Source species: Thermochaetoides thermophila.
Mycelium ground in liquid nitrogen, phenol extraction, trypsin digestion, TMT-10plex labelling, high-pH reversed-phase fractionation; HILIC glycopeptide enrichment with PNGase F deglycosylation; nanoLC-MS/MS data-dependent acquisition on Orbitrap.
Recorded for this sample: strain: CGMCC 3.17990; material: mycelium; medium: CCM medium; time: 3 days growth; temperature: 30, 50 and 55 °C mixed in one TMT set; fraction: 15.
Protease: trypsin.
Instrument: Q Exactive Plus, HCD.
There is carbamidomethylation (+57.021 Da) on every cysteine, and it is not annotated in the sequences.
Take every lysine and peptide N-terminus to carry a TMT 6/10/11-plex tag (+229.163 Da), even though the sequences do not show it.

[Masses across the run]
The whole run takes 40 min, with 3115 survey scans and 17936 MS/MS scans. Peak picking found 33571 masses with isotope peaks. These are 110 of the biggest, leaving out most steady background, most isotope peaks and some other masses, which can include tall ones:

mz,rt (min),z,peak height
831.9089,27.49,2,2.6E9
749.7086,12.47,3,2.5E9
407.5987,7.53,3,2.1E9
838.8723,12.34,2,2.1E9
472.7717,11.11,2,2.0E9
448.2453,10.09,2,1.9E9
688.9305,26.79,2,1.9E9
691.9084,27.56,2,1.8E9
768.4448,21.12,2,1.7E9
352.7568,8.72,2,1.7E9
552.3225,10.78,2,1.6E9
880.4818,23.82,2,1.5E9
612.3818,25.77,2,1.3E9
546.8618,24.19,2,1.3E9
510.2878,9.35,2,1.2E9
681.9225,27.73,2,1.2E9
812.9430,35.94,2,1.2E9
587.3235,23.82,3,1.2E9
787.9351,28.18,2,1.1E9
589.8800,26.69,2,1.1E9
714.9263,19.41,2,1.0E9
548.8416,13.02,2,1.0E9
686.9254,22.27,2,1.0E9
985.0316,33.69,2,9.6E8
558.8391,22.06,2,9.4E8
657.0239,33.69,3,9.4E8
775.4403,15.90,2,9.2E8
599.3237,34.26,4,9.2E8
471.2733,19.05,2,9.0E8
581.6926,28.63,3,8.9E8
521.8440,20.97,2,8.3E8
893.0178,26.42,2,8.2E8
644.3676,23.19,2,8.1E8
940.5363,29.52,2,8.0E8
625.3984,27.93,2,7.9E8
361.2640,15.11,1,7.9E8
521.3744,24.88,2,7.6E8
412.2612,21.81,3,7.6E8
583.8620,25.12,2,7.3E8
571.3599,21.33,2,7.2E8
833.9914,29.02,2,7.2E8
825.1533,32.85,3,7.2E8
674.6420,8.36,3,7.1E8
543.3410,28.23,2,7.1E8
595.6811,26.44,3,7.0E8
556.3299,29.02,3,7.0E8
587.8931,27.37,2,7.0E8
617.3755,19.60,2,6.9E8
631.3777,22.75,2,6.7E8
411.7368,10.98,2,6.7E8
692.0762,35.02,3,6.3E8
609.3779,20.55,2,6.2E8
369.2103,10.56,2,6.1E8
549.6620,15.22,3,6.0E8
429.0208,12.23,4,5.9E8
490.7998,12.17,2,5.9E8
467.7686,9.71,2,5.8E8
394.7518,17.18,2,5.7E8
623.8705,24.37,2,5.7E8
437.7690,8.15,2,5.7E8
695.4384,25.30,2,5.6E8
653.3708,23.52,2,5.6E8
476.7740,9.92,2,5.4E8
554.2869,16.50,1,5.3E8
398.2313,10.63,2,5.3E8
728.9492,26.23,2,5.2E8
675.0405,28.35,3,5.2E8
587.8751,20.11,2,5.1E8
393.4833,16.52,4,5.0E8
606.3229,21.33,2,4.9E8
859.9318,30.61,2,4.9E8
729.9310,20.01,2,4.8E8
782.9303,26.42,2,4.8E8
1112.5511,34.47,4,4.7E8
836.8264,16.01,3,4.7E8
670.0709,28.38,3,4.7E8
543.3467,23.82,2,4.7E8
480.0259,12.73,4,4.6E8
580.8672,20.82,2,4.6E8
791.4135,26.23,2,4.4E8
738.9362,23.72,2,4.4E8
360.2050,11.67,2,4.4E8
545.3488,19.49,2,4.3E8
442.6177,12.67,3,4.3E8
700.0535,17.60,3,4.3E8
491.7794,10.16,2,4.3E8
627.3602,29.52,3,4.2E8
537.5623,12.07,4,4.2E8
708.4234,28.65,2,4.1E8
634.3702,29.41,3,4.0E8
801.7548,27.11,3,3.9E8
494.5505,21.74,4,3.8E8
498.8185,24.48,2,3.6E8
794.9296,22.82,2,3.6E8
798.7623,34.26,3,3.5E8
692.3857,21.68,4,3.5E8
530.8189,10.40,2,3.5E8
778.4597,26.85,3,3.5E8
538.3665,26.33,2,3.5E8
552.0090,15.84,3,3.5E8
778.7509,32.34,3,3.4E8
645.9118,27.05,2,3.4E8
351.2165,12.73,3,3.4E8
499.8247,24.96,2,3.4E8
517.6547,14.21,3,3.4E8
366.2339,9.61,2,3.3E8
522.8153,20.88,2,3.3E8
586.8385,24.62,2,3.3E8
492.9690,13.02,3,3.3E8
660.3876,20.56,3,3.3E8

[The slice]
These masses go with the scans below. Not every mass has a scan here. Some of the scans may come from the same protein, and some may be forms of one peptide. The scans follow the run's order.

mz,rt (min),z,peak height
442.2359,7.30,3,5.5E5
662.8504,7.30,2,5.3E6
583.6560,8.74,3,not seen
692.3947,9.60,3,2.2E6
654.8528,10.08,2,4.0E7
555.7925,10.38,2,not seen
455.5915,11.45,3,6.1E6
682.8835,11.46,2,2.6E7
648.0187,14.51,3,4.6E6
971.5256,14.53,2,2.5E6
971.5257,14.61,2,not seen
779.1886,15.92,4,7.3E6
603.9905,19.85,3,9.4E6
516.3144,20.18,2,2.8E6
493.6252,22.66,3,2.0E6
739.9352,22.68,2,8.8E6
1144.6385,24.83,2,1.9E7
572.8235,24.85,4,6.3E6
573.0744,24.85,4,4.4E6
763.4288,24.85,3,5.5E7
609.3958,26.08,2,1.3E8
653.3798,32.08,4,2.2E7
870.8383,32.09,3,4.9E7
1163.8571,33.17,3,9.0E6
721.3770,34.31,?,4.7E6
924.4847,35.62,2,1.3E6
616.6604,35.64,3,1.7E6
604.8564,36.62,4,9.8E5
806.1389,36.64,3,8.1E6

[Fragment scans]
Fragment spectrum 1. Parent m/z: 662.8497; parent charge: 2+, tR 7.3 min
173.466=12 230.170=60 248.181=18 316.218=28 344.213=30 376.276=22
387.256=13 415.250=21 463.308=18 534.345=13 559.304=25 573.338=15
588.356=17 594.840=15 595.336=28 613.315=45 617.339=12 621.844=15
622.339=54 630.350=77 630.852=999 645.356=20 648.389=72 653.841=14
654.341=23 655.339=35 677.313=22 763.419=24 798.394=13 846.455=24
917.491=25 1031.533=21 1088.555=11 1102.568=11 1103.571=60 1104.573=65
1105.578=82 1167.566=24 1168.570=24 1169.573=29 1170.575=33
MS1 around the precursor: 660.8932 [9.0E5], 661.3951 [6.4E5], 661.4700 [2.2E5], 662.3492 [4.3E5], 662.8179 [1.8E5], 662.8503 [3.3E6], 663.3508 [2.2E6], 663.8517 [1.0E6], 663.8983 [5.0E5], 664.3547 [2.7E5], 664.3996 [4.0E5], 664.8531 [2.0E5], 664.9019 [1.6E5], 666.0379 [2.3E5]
Peak annotations: 630.852 [parent-64^2+], 648.389 [y4], 230.170 [tag ion], 613.315 [b4-64], 344.213 [b1], 316.218 [a1], 917.491 [y7-64], 763.419 [y5], 846.455 [y6-64], 654.341 [parent-17^2+], 677.313 [b4], 376.276 [y1], 415.250 [b2], 463.308 [y2], 653.841 [parent-18^2+], 387.256 [a2], 534.345 [y3], 798.394 [b6-64]
Peptide: NAM[Oxidation]DNASK (very likely, 90%)

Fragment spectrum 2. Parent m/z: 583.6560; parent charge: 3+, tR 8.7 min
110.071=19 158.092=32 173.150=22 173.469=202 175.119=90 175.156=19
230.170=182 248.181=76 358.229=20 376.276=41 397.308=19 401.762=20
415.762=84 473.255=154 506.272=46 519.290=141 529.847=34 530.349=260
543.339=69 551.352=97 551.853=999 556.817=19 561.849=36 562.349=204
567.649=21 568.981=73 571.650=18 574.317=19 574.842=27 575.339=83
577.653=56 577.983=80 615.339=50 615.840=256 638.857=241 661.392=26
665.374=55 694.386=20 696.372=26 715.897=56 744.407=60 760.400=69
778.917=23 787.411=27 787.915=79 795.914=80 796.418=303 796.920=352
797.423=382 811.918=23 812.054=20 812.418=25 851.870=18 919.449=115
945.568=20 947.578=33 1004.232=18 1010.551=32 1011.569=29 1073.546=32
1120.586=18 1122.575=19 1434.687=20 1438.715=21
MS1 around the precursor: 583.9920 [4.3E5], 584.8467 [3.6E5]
Peak annotations: 615.840 [b7^2+], 638.857 [y10^2+], 230.170 [tag ion], 473.255 [b2], 519.290 [y5], 919.449 [y9], 175.119 [y1], 415.762 [b3^2+], 577.983 [parent-17^3+], 744.407 [b10^2+], 577.653 [parent-18^3+], 715.897 [b9^2+], 665.374 [b8^2+], 158.092 [y1-17], 696.372 [y11^2+], 778.917 [b11-18^2+], 358.229 [b1]
Peptide: QDKPSTDVTGSR (near certain, 99%)

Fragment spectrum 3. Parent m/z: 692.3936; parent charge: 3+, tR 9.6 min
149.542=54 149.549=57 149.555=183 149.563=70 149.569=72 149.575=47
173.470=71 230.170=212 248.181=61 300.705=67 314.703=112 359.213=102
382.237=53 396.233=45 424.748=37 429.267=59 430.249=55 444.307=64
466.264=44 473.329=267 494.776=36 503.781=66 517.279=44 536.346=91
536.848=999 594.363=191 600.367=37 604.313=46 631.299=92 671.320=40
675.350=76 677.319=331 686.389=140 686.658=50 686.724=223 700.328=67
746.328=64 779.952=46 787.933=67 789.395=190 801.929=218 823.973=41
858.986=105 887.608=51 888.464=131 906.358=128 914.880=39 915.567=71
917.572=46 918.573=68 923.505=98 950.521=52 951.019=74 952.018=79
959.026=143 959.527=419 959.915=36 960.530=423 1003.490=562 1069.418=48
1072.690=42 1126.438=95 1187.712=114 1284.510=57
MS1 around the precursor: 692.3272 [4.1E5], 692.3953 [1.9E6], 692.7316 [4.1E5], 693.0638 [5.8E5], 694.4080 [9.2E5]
Peak annotations: 536.848 [y6^2+], 1003.490 [b8], 473.329 [y2], 686.724 [parent-17^3+], 801.929 [b12^2+], 230.170 [tag ion], 594.363 [y7^2+], 789.395 [b6], 686.389 [parent-18^3+], 888.464 [b7], 1187.712 [y7], 858.986 [y13^2+], 359.213 [b1], 675.350 [b5], 444.307 [y4^2+], 430.249 [b2], 887.608 [y4], 779.952 [y11^2+], 604.313 [b4], 517.279 [b3], 1072.690 [y6], 600.367 [internal-GQGK]
Peptide: EASSANVN[Deamidated]GQGKPK (near certain, 99%)

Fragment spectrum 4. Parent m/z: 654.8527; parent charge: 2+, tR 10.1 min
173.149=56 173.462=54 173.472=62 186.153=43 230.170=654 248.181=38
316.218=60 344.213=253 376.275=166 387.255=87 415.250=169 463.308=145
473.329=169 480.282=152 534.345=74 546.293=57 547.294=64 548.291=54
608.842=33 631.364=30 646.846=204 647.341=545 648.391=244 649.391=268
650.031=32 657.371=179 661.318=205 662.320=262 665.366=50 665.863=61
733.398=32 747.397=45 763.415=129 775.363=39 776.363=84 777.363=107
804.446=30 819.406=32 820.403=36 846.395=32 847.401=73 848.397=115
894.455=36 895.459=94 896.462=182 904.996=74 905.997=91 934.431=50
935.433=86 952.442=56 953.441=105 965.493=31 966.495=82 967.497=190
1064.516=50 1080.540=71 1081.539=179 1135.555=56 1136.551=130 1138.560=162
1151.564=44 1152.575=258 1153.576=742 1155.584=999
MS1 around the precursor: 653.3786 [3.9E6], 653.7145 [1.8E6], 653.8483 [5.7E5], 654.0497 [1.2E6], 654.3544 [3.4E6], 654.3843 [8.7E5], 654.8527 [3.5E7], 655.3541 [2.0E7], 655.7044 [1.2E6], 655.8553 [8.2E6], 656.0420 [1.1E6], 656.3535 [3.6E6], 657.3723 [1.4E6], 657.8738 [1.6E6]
Against scan 1, this peptide measures about 15.99 Da lighter. The peaks in common include scan 1's b1, b2, y1, y2, y3, y4 and y5. Shifted by that mass: that scan's b4 to 661.318.
Peak annotations: 230.170 [tag ion], 344.213 [b1], 648.391 [y4], 661.318 [b4], 415.250 [b2], 376.275 [y1], 463.308 [y2], 763.415 [y5], 387.255 [a2], 534.345 [y3], 316.218 [a1], 546.293 [b3], 775.363 [b5], 894.455 [y6], 846.395 [b6], 965.493 [y7], 631.364 [y4-17]
Peptide: NAMDNASK (near certain, 99%)

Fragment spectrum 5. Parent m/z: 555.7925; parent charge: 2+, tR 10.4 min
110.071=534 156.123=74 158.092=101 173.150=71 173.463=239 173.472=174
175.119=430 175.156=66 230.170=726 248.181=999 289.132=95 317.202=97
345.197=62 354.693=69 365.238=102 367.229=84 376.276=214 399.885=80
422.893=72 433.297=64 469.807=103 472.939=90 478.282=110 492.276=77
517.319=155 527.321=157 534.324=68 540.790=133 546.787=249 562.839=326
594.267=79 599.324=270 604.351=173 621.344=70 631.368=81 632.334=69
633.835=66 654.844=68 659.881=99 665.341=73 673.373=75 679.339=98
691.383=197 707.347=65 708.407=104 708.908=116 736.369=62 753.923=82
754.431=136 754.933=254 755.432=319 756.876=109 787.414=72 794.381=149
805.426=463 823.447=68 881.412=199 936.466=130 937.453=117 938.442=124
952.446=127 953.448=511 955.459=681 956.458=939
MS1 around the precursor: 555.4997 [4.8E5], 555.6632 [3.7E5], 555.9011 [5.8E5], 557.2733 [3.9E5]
Peak annotations: 230.170 [tag ion], 805.426 [b6], 175.119 [y1], 546.787 [parent-18^2+], 691.383 [b5], 604.351 [b4], 517.319 [b3], 794.381 [y7], 936.466 [b7], 158.092 [y1-17], 317.202 [b1], 289.132 [y2-17], 594.267 [y5], 673.373 [b5-18], 787.414 [b6-18], 707.347 [y6]
Peptide: SSLSSNMR (near certain, 99%)

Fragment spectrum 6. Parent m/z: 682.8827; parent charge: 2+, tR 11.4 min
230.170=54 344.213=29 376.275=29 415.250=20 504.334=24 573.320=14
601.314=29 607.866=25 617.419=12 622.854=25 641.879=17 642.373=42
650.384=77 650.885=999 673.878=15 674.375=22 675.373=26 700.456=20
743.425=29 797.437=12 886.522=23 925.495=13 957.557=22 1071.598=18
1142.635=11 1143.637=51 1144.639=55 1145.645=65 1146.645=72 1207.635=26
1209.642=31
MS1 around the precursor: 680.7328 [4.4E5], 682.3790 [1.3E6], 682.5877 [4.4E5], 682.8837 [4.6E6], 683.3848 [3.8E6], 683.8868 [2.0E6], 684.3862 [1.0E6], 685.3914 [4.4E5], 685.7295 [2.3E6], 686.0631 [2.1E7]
Peak annotations: 650.885 [parent-64^2+], 230.170 [tag ion], 601.314 [b4], 344.213 [b1], 376.275 [y1], 504.334 [y2], 886.522 [y6-64], 674.375 [parent-17^2+], 957.557 [y7-64], 700.456 [y4-64], 415.250 [b2], 673.878 [parent-18^2+], 573.320 [a4], 925.495 [b7-64], 797.437 [b6-64], 617.419 [y3]
Peptide: NAGEM[Oxidation]IQK (very likely, 90%)

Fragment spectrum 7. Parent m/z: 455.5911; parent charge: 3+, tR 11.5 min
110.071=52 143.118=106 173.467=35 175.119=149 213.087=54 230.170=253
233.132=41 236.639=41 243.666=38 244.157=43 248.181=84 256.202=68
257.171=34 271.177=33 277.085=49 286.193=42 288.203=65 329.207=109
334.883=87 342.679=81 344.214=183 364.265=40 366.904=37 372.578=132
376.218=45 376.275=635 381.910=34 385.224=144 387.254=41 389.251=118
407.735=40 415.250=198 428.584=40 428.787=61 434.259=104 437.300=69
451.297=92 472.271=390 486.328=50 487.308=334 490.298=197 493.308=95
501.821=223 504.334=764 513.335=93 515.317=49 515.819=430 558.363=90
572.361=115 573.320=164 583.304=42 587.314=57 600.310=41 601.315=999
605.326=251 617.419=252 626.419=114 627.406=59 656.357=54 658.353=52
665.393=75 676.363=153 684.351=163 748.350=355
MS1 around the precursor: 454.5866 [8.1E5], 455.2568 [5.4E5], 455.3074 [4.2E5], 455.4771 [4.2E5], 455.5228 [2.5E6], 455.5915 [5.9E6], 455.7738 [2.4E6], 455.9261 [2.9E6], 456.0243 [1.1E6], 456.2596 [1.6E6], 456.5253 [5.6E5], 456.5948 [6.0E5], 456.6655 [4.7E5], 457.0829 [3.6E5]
The same neutral mass as scan 6, at another charge and at about the same time. Recurring here: scan 6's b1, b2, b4, y1, y2 and y3.
Peak annotations: 601.315 [b4], 504.334 [y2], 376.275 [y1], 472.271 [b3], 748.350 [b5], 487.308 [y2-17], 230.170 [tag ion], 617.419 [y3], 415.250 [b2], 344.214 [b1], 573.320 [a4], 684.351 [b5-64], 434.259 [parent-64^3+], 486.328 [y2-18], 277.085 [internal-EM[Oxidation]], 244.157 [y2-17^2+], 583.304 [b4-18], 387.254 [a2]
Peptide: NAGEM[Oxidation]IQK (near certain, 99%)

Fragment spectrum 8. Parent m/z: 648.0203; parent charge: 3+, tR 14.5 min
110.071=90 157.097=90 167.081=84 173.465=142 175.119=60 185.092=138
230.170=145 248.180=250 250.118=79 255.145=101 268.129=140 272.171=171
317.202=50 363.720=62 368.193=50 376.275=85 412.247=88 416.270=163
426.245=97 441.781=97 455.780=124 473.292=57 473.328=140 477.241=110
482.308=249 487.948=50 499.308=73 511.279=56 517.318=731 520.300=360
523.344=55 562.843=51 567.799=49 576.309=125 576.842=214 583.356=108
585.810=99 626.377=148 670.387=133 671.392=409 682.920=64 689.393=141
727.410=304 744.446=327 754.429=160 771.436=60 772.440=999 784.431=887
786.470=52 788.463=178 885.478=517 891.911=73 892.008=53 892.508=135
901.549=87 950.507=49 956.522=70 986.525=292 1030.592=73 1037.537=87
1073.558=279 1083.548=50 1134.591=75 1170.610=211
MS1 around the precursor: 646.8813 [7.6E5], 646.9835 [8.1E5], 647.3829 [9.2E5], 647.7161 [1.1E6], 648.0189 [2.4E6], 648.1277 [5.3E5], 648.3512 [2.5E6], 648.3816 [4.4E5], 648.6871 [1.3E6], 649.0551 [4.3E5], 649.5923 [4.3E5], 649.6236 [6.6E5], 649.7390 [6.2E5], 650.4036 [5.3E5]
Peak annotations: 772.440 [b6], 784.431 [y8], 517.318 [b3], 885.478 [y9], 671.392 [b5], 744.446 [a6], 727.410 [y7], 986.525 [y10], 1073.558 [y11], 482.308 [y4], 1170.610 [y12], 272.171 [y2], 416.270 [b2], 754.429 [b6-18], 230.170 [tag ion], 185.092 [internal-PS], 670.387 [y6], 583.356 [y5], 255.145 [y2-17], 585.810 [y12^2+], 157.097 [internal-PS-28], 167.081 [internal-PS-18], 499.308 [b3-18], 956.522 [b8], 175.119 [y1], 317.202 [b1]
Peptide: SVTPGTPSTTGGSTPIPR (near certain, 99%)

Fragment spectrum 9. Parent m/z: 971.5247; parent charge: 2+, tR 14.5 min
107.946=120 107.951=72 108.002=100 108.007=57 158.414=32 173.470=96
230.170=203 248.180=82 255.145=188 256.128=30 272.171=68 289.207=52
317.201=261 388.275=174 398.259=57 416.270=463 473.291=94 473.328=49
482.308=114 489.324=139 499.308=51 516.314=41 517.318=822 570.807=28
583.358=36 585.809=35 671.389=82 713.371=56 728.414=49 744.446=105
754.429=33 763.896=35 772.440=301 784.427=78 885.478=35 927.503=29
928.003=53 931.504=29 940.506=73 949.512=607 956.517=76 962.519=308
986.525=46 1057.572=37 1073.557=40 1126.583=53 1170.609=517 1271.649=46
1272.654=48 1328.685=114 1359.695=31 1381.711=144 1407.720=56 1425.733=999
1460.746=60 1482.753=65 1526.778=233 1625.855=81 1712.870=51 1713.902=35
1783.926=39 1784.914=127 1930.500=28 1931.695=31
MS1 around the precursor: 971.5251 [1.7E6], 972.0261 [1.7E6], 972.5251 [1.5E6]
Same neutral mass as scan 8, at another charge and at about the same time. Recurring here: scan 8's y4, y5, y8, y9, y10, y11, y12 and y12^2+.
Peak annotations: 1425.733 [y15], 517.318 [b3], 1170.609 [y12], 416.270 [b2], 962.519 [parent-18^2+], 772.440 [b6], 317.201 [b1], 1526.778 [y16], 230.170 [tag ion], 255.145 [y2-17], 388.275 [a2], 489.324 [a3], 482.308 [y4], 1328.685 [y14], 744.446 [a6], 671.389 [b5], 1625.855 [y17], 784.427 [y8], 956.517 [b8], 272.171 [y2], 1460.746 [b14], 398.259 [b2-18], 713.371 [y15^2+], 1407.720 [y15-18], 289.207 [a1], 499.308 [b3-18], 1272.654 [b12], 986.525 [y10], 1271.649 [y13], 1073.557 [y11], 1057.572 [b9], 583.358 [y5], 885.478 [y9], 585.809 [y12^2+], 763.896 [y16^2+], 754.429 [b6-18], 1359.695 [b13], 256.128 [internal-TPG]
Peptide: SVTPGTPSTTGGSTPIPR (near certain, 99%)

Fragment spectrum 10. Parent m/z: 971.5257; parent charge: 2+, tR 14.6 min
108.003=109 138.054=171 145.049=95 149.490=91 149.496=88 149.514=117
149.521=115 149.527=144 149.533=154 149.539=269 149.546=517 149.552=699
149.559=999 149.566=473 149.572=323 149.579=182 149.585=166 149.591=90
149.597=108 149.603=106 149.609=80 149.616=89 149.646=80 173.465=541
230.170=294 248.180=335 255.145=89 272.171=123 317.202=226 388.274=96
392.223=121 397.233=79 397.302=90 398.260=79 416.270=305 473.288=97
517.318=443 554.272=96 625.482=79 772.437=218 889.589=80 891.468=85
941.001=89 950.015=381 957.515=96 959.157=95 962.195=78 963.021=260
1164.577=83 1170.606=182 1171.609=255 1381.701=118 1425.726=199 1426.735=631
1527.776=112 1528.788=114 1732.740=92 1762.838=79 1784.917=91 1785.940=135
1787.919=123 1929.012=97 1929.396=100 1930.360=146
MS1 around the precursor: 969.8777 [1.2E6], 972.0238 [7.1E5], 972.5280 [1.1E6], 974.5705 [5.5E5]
The same precursor as scan 9 and at about the same time. Recurring here: scan 9's b1, b2, b3, b6, y2, y12 and y15.
Peak annotations: 517.318 [b3], 416.270 [b2], 230.170 [tag ion], 1171.609 [y12 iso1], 317.202 [b1], 772.437 [b6], 1425.726 [y15], 1170.606 [y12], 272.171 [y2], 388.274 [a2], 255.145 [y2-17], 398.260 [b2-18]
Peptide: SVTPGTPSTTGGSTPIPR (very likely, 90%)

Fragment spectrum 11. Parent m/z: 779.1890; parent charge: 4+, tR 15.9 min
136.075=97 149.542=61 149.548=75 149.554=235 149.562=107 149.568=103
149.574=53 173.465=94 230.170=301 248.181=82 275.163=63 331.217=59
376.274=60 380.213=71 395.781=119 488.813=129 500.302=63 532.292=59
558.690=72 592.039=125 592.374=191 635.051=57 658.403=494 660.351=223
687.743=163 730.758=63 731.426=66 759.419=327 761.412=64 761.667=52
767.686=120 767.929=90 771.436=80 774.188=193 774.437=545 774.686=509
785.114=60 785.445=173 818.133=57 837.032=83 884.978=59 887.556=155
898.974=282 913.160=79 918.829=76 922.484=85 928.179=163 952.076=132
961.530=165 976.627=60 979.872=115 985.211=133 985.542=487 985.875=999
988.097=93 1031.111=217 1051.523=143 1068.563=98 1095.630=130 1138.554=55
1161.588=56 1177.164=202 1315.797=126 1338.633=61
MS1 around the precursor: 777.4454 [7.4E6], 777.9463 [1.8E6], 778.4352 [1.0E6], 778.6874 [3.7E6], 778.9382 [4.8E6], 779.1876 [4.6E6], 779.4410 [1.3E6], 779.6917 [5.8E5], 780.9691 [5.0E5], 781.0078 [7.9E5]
Peak annotations: 774.437 [parent-17^4+], 774.686 [parent-17^4+ iso1], 658.403 [y8^2+], 759.419 [b5], 230.170 [tag ion], 898.974 [b12^2+], 660.351 [b4], 1031.111 [y13^2+], 1177.164 [y15^2+], 774.188 [parent-18^4+], 592.374 [y10^3+ iso1], 785.445 [y15^3+ iso1], 687.743 [y13^3+], 887.556 [y10^2+], 1051.523 [b7], 952.076 [y11^2+], 1095.630 [y14^2+], 488.813 [y5^2+], 1315.797 [y8], 592.039 [y10^3+], 395.781 [y3^2+], 1068.563 [b15^2+], 136.075 [Y immonium], 922.484 [b6], 837.032 [y9^2+], 731.426 [a5], 730.758 [y14^3+], 1338.633 [b10], 785.114 [y15^3+], 376.274 [y1], 976.627 [y5], 331.217 [b1], 532.292 [b3], 635.051 [y11^3+], 818.133 [y16^3+], 1161.588 [b17^2+], 1138.554 [b8]
Peptide: TSNQVYESAETKPLEGEGKK at M+2 (near certain, 99%)

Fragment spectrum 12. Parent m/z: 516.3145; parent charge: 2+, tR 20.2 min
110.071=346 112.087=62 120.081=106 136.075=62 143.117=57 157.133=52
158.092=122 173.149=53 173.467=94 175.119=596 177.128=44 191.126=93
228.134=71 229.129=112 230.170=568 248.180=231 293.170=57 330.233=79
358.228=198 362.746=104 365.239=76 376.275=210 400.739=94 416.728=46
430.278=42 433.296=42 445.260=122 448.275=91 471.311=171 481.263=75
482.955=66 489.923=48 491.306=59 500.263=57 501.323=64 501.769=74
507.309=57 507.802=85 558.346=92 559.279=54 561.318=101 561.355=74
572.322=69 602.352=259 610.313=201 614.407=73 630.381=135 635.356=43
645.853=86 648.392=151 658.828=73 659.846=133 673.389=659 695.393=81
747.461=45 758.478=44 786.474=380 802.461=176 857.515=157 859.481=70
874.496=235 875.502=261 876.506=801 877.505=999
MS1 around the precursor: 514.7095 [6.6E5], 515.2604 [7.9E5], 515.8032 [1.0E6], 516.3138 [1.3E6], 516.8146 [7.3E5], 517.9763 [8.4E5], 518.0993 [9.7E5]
Peak annotations: 673.389 [b4], 175.119 [y1], 230.170 [tag ion], 786.474 [b5], 602.352 [b3], 358.228 [b1], 471.311 [b2], 857.515 [b6], 158.092 [y1-17], 229.129 [y2-17], 561.318 [y5], 507.802 [parent-17^2+], 330.233 [a1], 112.087 [R-17 immonium], 507.309 [parent-18^2+], 758.478 [a5], 430.278 [y4]
Peptide: QLMALAR (near certain, 99%)

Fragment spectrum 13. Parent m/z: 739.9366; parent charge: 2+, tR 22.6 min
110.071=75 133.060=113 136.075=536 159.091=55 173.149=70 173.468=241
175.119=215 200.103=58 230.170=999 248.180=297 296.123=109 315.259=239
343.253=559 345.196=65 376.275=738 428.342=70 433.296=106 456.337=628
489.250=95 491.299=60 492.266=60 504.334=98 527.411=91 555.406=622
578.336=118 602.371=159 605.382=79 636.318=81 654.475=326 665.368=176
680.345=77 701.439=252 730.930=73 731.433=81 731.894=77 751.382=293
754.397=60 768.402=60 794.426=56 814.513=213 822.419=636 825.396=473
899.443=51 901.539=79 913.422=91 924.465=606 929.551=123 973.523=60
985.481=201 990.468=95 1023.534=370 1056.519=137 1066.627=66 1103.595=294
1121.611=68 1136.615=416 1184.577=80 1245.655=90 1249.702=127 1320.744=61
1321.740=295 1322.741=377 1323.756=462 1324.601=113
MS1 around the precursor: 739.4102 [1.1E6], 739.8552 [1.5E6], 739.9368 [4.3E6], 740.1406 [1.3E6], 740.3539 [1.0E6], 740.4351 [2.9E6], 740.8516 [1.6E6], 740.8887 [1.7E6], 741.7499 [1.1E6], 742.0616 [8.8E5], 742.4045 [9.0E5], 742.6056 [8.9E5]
Peak annotations: 230.170 [tag ion], 376.275 [y1], 456.337 [b2], 555.406 [b3], 924.465 [y6], 343.253 [b1], 825.396 [y5], 1136.615 [y8], 1023.534 [y7], 654.475 [b4], 1103.595 [b8], 315.259 [a1], 814.513 [b5], 665.368 [y4], 578.336 [y3], 527.411 [a3], 731.433 [parent-18^2+ iso1], 901.539 [b6], 730.930 [parent-18^2+], 428.342 [a2], 491.299 [y2]
Peptide: LLVVCSSDK (near certain, 99%)

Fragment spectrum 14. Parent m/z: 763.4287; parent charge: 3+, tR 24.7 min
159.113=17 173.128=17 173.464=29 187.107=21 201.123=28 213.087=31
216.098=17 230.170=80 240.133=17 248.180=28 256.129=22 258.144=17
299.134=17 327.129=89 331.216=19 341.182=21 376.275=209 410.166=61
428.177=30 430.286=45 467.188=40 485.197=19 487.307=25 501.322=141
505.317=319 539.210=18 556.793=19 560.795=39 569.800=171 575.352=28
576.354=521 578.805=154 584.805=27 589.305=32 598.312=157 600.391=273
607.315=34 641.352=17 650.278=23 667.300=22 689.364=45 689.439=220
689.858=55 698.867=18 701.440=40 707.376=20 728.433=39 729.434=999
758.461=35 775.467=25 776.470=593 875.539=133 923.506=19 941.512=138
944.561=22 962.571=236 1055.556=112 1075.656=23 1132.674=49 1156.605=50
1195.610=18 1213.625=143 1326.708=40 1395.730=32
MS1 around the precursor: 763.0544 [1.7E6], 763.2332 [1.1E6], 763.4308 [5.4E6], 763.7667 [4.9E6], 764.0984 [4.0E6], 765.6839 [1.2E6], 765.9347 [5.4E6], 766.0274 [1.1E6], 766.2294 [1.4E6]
Peak annotations: 729.434 [b5], 776.470 [y5], 576.354 [y3], 505.317 [y2], 600.391 [b4], 962.571 [y7], 689.439 [y4], 376.275 [y1], 1213.625 [b10], 501.322 [b3], 941.512 [b7], 875.539 [y6], 1055.556 [b8], 327.129 [internal-PDN], 230.170 [tag ion], 1156.605 [b9], 1132.674 [y9], 430.286 [b2], 701.440 [a5], 1326.708 [b11], 758.461 [y5-18], 1395.730 [b12-18], 213.087 [internal-PD], 428.177 [internal-PDNT], 201.123 [internal-LS], 487.307 [y2-18], 1075.656 [y8], 944.561 [y7-18], 187.107 [internal-SV], 485.197 [internal-PDNTG], 923.506 [b7-18], 331.216 [b1], 1195.610 [b10-18], 173.128 [internal-LS-28], 240.133 [internal-GLS-18], 258.144 [internal-GLS], 159.113 [internal-SV-28], 216.098 [internal-NT]
Peptide: TVAVEPDNTGLSVSLAEK (near certain, 99%)

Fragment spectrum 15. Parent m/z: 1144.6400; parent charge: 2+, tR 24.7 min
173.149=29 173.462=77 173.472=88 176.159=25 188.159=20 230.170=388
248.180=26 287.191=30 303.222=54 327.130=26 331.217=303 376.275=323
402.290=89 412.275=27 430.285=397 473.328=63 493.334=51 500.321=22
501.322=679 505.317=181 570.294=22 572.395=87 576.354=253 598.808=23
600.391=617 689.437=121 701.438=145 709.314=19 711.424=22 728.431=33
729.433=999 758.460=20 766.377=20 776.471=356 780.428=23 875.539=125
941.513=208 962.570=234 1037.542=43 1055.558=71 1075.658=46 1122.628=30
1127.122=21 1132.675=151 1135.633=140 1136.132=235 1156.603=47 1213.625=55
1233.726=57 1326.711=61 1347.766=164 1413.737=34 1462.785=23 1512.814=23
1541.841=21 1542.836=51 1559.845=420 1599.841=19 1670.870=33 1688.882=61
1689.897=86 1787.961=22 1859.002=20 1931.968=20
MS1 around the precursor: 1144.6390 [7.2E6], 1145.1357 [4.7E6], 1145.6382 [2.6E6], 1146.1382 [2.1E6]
The same neutral mass as scan 14, in a different charge state and at about the same time. Shared peaks include that scan's y2, y3, y4, y5, y6, y7, y8 and y9.
Peak annotations: 729.433 [b5], 501.322 [b3], 600.391 [b4], 1559.845 [y13], 430.285 [b2], 230.170 [tag ion], 776.471 [y5], 376.275 [y1], 331.217 [b1], 576.354 [y3], 1136.132 [parent-17^2+], 962.570 [y7], 941.513 [b7], 505.317 [y2], 1347.766 [y11], 1132.675 [y9], 701.438 [a5], 1135.633 [parent-18^2+], 875.539 [y6], 689.437 [y4], 402.290 [a2], 572.395 [a4], 1689.897 [y14 iso1], 1055.558 [b8], 473.328 [a3], 1326.711 [b11], 1688.882 [y14], 1233.726 [y10], 1213.625 [b10], 303.222 [a1], 1156.603 [b9], 1075.658 [y8], 1037.542 [b8-18], 1413.737 [b12], 1670.870 [y14-18], 412.275 [b2-18], 327.130 [internal-PDN], 780.428 [y13^2+], 1512.814 [b13], 1462.785 [y12], 1787.961 [y15], 711.424 [b5-18], 1541.841 [y13-18], 758.460 [y5-18], 1859.002 [y16], 1599.841 [b14]
Peptide: TVAVEPDNTGLSVSLAEK (near certain, 99%)

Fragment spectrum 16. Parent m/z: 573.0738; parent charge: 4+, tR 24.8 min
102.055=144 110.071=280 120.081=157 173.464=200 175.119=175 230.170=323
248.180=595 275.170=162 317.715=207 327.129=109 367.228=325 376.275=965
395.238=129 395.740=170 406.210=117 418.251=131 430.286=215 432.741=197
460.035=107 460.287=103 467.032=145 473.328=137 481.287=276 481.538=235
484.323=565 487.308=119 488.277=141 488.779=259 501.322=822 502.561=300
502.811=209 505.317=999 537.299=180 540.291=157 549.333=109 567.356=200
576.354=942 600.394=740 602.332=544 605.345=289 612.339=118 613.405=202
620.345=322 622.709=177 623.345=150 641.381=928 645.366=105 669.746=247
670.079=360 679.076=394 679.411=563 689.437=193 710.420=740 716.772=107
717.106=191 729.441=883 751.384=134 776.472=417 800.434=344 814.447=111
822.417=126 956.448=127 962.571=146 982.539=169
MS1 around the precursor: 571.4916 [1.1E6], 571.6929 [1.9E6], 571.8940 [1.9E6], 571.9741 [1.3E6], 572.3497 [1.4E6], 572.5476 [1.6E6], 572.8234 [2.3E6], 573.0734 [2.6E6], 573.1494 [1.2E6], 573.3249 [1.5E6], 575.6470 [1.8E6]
Peak annotations: 505.317 [y2], 376.275 [y1], 576.354 [y3], 501.322 [b3], 600.394 [b4], 776.472 [y5], 230.170 [tag ion], 430.286 [b2], 689.437 [y4], 962.571 [y7], 102.055 [E immonium], 473.328 [a3], 487.308 [y2-18], 327.129 [internal-PDN]
Peptide: TVAVEPDNTGLSVSLAEK at M+1 (near certain, 98%)

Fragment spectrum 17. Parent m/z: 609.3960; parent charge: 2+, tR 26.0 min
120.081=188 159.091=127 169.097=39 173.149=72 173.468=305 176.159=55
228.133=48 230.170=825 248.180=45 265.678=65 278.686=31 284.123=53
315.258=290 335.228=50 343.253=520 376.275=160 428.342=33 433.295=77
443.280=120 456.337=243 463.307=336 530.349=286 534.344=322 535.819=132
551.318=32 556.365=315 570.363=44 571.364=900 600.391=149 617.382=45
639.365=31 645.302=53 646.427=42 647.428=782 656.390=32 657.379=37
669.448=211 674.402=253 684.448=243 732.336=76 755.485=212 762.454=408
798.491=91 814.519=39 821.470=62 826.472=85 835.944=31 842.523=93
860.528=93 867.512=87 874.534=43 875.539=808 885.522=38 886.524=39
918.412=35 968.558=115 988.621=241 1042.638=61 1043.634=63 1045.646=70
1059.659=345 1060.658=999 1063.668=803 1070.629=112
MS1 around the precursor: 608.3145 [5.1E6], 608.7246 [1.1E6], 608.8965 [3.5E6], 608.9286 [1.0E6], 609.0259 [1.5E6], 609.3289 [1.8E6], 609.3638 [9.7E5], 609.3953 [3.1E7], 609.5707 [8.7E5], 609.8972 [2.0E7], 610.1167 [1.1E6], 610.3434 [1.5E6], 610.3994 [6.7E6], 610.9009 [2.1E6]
Peak annotations: 571.364 [b3], 230.170 [tag ion], 875.539 [y6], 647.428 [y4], 343.253 [b1], 762.454 [y5], 463.307 [y2], 534.344 [y3], 315.258 [a1], 456.337 [b2], 684.448 [b4], 755.485 [b5], 376.275 [y1], 600.391 [parent-18^2+], 842.523 [b6], 814.519 [a6], 428.342 [a2]
Peptide: ILDLASK (near certain, 99%)

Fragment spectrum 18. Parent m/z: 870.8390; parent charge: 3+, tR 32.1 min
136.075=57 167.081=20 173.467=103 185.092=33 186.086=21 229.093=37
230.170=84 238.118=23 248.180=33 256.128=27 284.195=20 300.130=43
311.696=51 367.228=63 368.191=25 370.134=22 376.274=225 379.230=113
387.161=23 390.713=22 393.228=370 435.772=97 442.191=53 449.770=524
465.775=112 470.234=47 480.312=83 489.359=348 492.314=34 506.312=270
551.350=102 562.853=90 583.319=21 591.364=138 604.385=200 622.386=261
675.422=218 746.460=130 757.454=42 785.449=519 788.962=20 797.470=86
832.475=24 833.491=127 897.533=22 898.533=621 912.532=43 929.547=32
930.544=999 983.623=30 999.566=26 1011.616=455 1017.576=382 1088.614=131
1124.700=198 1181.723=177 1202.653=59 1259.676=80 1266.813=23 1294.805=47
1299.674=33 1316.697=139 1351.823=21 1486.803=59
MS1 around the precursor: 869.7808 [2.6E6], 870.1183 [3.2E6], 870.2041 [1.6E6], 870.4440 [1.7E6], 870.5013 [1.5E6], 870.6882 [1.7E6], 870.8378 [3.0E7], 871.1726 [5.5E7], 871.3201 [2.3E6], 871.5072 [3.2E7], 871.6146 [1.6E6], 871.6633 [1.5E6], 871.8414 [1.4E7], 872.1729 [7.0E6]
Peak annotations: 930.544 [y7], 898.533 [b6], 449.770 [b6^2+], 785.449 [b5], 1011.616 [b7], 1017.576 [y8], 393.228 [b5^2+], 489.359 [y2], 506.312 [b7^2+], 622.386 [b4], 376.274 [y1], 675.422 [y4], 604.385 [y3], 1124.700 [b8], 1181.723 [b9], 1316.697 [y12], 591.364 [b9^2+], 1088.614 [y9], 746.460 [y5], 833.491 [y6], 465.775 [y7^2+], 551.350 [b3], 562.853 [b8^2+], 797.470 [b14^2+], 230.170 [tag ion], 480.312 [b2], 1259.676 [y11], 367.228 [b1], 1486.803 [y14], 1202.653 [y10], 136.075 [Y immonium], 442.191 [internal-PSAAD], 311.696 [b4^2+], 1294.805 [b10], 300.130 [internal-GGNA], 912.532 [y7-18], 757.454 [a5], 229.093 [internal-GGN], 185.092 [internal-SP], 1299.674 [y12-17], 983.623 [a7], 256.128 [internal-ASP], 999.566 [y8-18], 832.475 [b15-17^2+], 238.118 [internal-ASP-18], 1266.813 [a10], 1351.823 [b11], 186.086 [internal-NA], 788.962 [b14-17^2+], 284.195 [internal-LLG], 167.081 [internal-SP-18]
Peptide: HLAAYLLLGLGGNASPSAADIK (near certain, 99%)

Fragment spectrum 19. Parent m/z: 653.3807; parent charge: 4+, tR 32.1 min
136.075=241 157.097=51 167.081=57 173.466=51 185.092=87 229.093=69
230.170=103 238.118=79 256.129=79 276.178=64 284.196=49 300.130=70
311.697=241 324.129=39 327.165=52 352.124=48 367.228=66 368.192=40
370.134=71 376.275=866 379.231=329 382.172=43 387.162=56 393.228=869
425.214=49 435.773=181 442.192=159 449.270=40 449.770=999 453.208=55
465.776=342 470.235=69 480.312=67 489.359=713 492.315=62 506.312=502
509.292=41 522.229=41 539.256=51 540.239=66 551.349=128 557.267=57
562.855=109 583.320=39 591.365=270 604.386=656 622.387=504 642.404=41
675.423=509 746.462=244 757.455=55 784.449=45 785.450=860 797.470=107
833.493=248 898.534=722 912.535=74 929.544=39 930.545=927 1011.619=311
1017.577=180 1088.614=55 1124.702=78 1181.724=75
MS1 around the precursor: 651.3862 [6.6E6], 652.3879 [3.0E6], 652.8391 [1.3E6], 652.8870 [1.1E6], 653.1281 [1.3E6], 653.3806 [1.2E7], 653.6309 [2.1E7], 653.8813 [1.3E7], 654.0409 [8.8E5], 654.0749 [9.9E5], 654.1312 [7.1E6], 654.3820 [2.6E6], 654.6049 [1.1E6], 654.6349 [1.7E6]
Same neutral mass as scan 18, in a different charge state and at about the same time. Shared peaks include scan 18's y3, y4, y5, y6, y7, y7^2+, y8 and y9.
Peak annotations: 449.770 [b6^2+], 930.545 [y7], 393.228 [b5^2+], 376.275 [y1], 785.450 [b5], 898.534 [b6], 489.359 [y2], 604.386 [y3], 675.423 [y4], 622.387 [b4], 506.312 [b7^2+], 465.776 [y7^2+], 1011.619 [b7], 591.365 [b9^2+], 833.493 [y6], 746.462 [y5], 136.075 [Y immonium], 311.697 [b4^2+], 1017.577 [y8], 442.192 [internal-PSAAD], 551.349 [b3], 562.855 [b8^2+], 797.470 [b14^2+], 230.170 [tag ion], 185.092 [internal-SP], 238.118 [internal-ASP-18], 256.129 [internal-ASP], 1124.702 [b8], 1181.724 [b9], 912.535 [y7-18], 300.130 [internal-GGNA], 229.093 [internal-GGN], 480.312 [b2], 367.228 [b1], 276.178 [b3^2+], 167.081 [internal-SP-18], 757.455 [a5], 1088.614 [y9], 327.165 [internal-PSAA], 157.097 [internal-SP-28], 284.196 [internal-LLG], 509.292 [y8^2+]
Peptide: HLAAYLLLGLGGNASPSAADIK (near certain, 99%)

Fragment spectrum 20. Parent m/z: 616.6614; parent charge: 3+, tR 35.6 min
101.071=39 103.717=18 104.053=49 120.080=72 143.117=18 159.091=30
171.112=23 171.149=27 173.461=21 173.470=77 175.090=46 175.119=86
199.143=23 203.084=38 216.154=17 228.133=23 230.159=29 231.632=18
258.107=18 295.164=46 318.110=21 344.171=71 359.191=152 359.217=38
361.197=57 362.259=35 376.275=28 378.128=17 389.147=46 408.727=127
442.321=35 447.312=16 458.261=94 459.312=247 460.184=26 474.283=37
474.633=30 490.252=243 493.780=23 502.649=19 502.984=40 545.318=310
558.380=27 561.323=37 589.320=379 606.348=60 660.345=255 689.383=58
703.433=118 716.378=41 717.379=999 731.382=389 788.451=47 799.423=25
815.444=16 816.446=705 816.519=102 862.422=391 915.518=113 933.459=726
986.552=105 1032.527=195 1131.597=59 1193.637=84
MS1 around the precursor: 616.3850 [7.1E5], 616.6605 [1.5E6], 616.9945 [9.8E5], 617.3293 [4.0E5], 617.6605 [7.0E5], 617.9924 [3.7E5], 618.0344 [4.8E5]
Peak annotations: 717.379 [b4], 933.459 [y8], 816.446 [b5], 862.422 [y7], 731.382 [y6], 589.320 [b3], 545.318 [y4], 660.345 [y5], 490.252 [b2], 1032.527 [y9], 915.518 [b6], 986.552 [b7], 175.119 [y1], 344.171 [y2-17], 1131.597 [y10], 689.383 [a4], 361.197 [y2], 104.053 [M immonium], 788.451 [a5], 389.147 [internal-AMAD], 175.090 [internal-AM-28], 101.071 [Q immonium], 203.084 [internal-AM], 474.283 [y3], 561.323 [a3], 159.091 [W immonium], 171.149 [internal-VV-28], 799.423 [b5-17], 228.133 [internal-VQ], 171.112 [internal-VA], 199.143 [internal-VV], 318.110 [internal-MAD], 143.117 [internal-VA-28], 258.107 [internal-ADA]
Peptide: EMVQVVAMADAIWR (near certain, 99%)

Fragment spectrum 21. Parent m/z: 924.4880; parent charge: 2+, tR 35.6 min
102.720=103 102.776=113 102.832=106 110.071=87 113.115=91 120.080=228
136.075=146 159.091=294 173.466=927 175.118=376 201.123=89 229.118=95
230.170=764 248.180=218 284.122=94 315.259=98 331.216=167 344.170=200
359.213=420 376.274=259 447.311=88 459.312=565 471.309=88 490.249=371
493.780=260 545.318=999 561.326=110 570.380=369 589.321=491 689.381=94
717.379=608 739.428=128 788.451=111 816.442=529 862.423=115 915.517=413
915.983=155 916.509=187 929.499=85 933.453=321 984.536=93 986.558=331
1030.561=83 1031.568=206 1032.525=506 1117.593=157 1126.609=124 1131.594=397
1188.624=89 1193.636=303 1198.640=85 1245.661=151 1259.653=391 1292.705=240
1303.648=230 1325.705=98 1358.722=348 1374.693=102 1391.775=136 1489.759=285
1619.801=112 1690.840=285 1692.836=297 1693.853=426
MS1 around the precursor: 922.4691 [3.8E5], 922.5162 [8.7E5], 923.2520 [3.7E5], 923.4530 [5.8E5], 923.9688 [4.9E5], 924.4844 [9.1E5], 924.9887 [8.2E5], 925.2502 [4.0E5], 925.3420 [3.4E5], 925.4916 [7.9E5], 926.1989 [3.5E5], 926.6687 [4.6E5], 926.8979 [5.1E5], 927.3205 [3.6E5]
The same neutral mass as scan 20, in a different charge state and at about the same time. Recurring here: that scan's b6, b7, y1, y4, y7, y8, y9 and y10.
Peak annotations: 545.318 [y4], 230.170 [tag ion], 717.379 [b4], 816.442 [b5], 1032.525 [y9], 589.321 [b3], 359.213 [b1], 915.517 [b6], 1131.594 [y10], 1259.653 [y11], 175.118 [y1], 490.249 [b2], 1358.722 [y12], 986.558 [b7], 933.453 [y8], 159.091 [W immonium], 1489.759 [y13], 1303.648 [b10], 344.170 [y2-17], 331.216 [a1], 1117.593 [b8], 915.983 [parent-17^2+], 862.423 [y7], 788.451 [a5], 561.326 [a3], 1374.693 [b11], 689.381 [a4], 1188.624 [b9]
Peptide: EMVQVVAMADAIWR (near certain, 99%)

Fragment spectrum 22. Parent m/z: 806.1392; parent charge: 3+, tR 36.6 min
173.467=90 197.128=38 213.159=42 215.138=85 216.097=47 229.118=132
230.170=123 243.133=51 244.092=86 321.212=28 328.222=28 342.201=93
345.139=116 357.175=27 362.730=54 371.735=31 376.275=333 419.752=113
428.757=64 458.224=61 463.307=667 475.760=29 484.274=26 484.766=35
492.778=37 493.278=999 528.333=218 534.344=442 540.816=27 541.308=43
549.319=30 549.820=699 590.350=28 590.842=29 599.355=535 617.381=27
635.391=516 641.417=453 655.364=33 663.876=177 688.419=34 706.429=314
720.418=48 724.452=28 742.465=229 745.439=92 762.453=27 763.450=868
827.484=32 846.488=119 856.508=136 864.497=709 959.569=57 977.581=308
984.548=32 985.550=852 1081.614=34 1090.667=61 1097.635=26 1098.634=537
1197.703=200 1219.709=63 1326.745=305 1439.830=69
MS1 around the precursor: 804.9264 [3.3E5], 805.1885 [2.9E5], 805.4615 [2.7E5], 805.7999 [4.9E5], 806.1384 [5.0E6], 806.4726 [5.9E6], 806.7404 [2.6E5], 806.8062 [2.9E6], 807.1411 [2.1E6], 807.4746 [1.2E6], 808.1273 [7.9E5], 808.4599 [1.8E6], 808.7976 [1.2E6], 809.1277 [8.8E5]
Peak annotations: 763.450 [y6], 985.550 [b7], 864.497 [y7], 463.307 [y2], 1098.634 [b8], 635.391 [y4], 641.417 [b4], 534.344 [y3], 376.275 [y1], 706.429 [y5], 977.581 [y8], 1326.745 [b10], 742.465 [b5], 528.333 [b3], 1197.703 [b9], 856.508 [b6], 229.118 [internal-VE], 230.170 [tag ion], 846.488 [y7-18], 345.139 [internal-TNE], 342.201 [internal-ELV], 745.439 [y6-18], 244.092 [internal-NE], 215.138 [internal-IT], 1439.830 [b11], 1219.709 [y10], 1090.667 [y9], 458.224 [internal-ITNE], 959.569 [y8-18], 243.133 [internal-EL], 216.097 [internal-TN], 213.159 [internal-VI], 197.128 [internal-IT-18], 688.419 [y5-18], 1081.614 [b8-17], 328.222 [internal-IIT], 724.452 [b5-18], 617.381 [y4-18], 357.175 [internal-NEL]
Peptide: QAVITNELVEIITGATASK (near certain, 99%)

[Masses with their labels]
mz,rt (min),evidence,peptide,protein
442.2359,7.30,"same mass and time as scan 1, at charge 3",NAM[Oxidation]DNASK,ATP synthase subunit gamma (G0SCM3)
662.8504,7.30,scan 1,NAM[Oxidation]DNASK,ATP synthase subunit gamma (G0SCM3)
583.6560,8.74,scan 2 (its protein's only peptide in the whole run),QDKPSTDVTGSR,Zn(2)-C6 fungal-type domain-containing protein (G0SDR1) (rests on one peptide)
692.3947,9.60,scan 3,EASSANVN[Deamidated]GQGKPK,tRNA methyltransferase-like protein (G0SGP2)
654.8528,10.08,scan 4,NAMDNASK,ATP synthase subunit gamma (G0SCM3)
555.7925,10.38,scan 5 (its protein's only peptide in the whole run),SSLSSNMR,Peroxisomal membrane protein pex17-like protein (G0SHB5) (rests on one peptide)
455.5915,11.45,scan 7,NAGEM[Oxidation]IQK,ATP synthase subunit gamma (G0SCM3)
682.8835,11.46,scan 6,NAGEM[Oxidation]IQK,ATP synthase subunit gamma (G0SCM3)
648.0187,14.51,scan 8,SVTPGTPSTTGGSTPIPR,tRNA methyltransferase-like protein (G0SGP2)
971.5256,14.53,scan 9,SVTPGTPSTTGGSTPIPR,tRNA methyltransferase-like protein (G0SGP2)
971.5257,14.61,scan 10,SVTPGTPSTTGGSTPIPR,tRNA methyltransferase-like protein (G0SGP2)
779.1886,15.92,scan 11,TSNQVYESAETKPLEGEGKK at M+2,ATP synthase subunit gamma (G0SCM3)
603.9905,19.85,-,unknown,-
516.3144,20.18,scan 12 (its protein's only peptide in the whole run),QLMALAR,ATP-binding cassette transporter protein YOR1-like protein (G0SE28) (rests on one peptide)
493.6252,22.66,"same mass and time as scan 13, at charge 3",LLVVCSSDK,ATP synthase subunit gamma (G0SCM3)
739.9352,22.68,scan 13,LLVVCSSDK,ATP synthase subunit gamma (G0SCM3)
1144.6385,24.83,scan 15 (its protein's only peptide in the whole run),TVAVEPDNTGLSVSLAEK,Redoxin domain-containing protein (G0S2K2) (rests on one peptide)
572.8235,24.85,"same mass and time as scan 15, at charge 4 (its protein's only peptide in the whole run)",TVAVEPDNTGLSVSLAEK,Redoxin domain-containing protein (G0S2K2) (rests on one peptide)
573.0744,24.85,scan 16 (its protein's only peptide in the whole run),TVAVEPDNTGLSVSLAEK at M+1,Redoxin domain-containing protein (G0S2K2) (rests on one peptide)
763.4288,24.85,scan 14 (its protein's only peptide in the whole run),TVAVEPDNTGLSVSLAEK,Redoxin domain-containing protein (G0S2K2) (rests on one peptide)
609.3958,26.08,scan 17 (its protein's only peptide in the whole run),ILDLASK,ATP-dependent RNA helicase DHH1 (G0S2S5) (rests on one peptide)
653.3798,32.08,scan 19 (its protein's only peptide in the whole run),HLAAYLLLGLGGNASPSAADIK,60S acidic ribosomal protein P2-like protein (G0S079) (rests on one peptide)
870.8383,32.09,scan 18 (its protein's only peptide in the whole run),HLAAYLLLGLGGNASPSAADIK,60S acidic ribosomal protein P2-like protein (G0S079) (rests on one peptide)
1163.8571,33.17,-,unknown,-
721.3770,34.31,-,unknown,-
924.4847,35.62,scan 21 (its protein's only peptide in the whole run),EMVQVVAMADAIWR,Folic acid synthesis protein FOL1 (G0S8M7) (rests on one peptide)
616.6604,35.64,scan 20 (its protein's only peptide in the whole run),EMVQVVAMADAIWR,Folic acid synthesis protein FOL1 (G0S8M7) (rests on one peptide)
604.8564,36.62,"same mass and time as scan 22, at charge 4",QAVITNELVEIITGATASK,ATP synthase subunit gamma (G0SCM3)
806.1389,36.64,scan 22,QAVITNELVEIITGATASK,ATP synthase subunit gamma (G0SCM3)

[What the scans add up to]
- Scans 1, 4, 6, 7, 11, 13 and 22: 5 peptides of ATP synthase subunit gamma (CTHT_0057740, G0SCM3, Chaetomium thermophilum). These scans cover residues 74-93, 95-103, 253-268 and 278-296 of its 298 residues.
- Scans 3, 8, 9 and 10: 2 peptides of tRNA methyltransferase-like protein (CTHT_0067060, G0SGP2, Chaetomium thermophilum). These scans cover residues 80-93 and 196-213 of its 505 residues.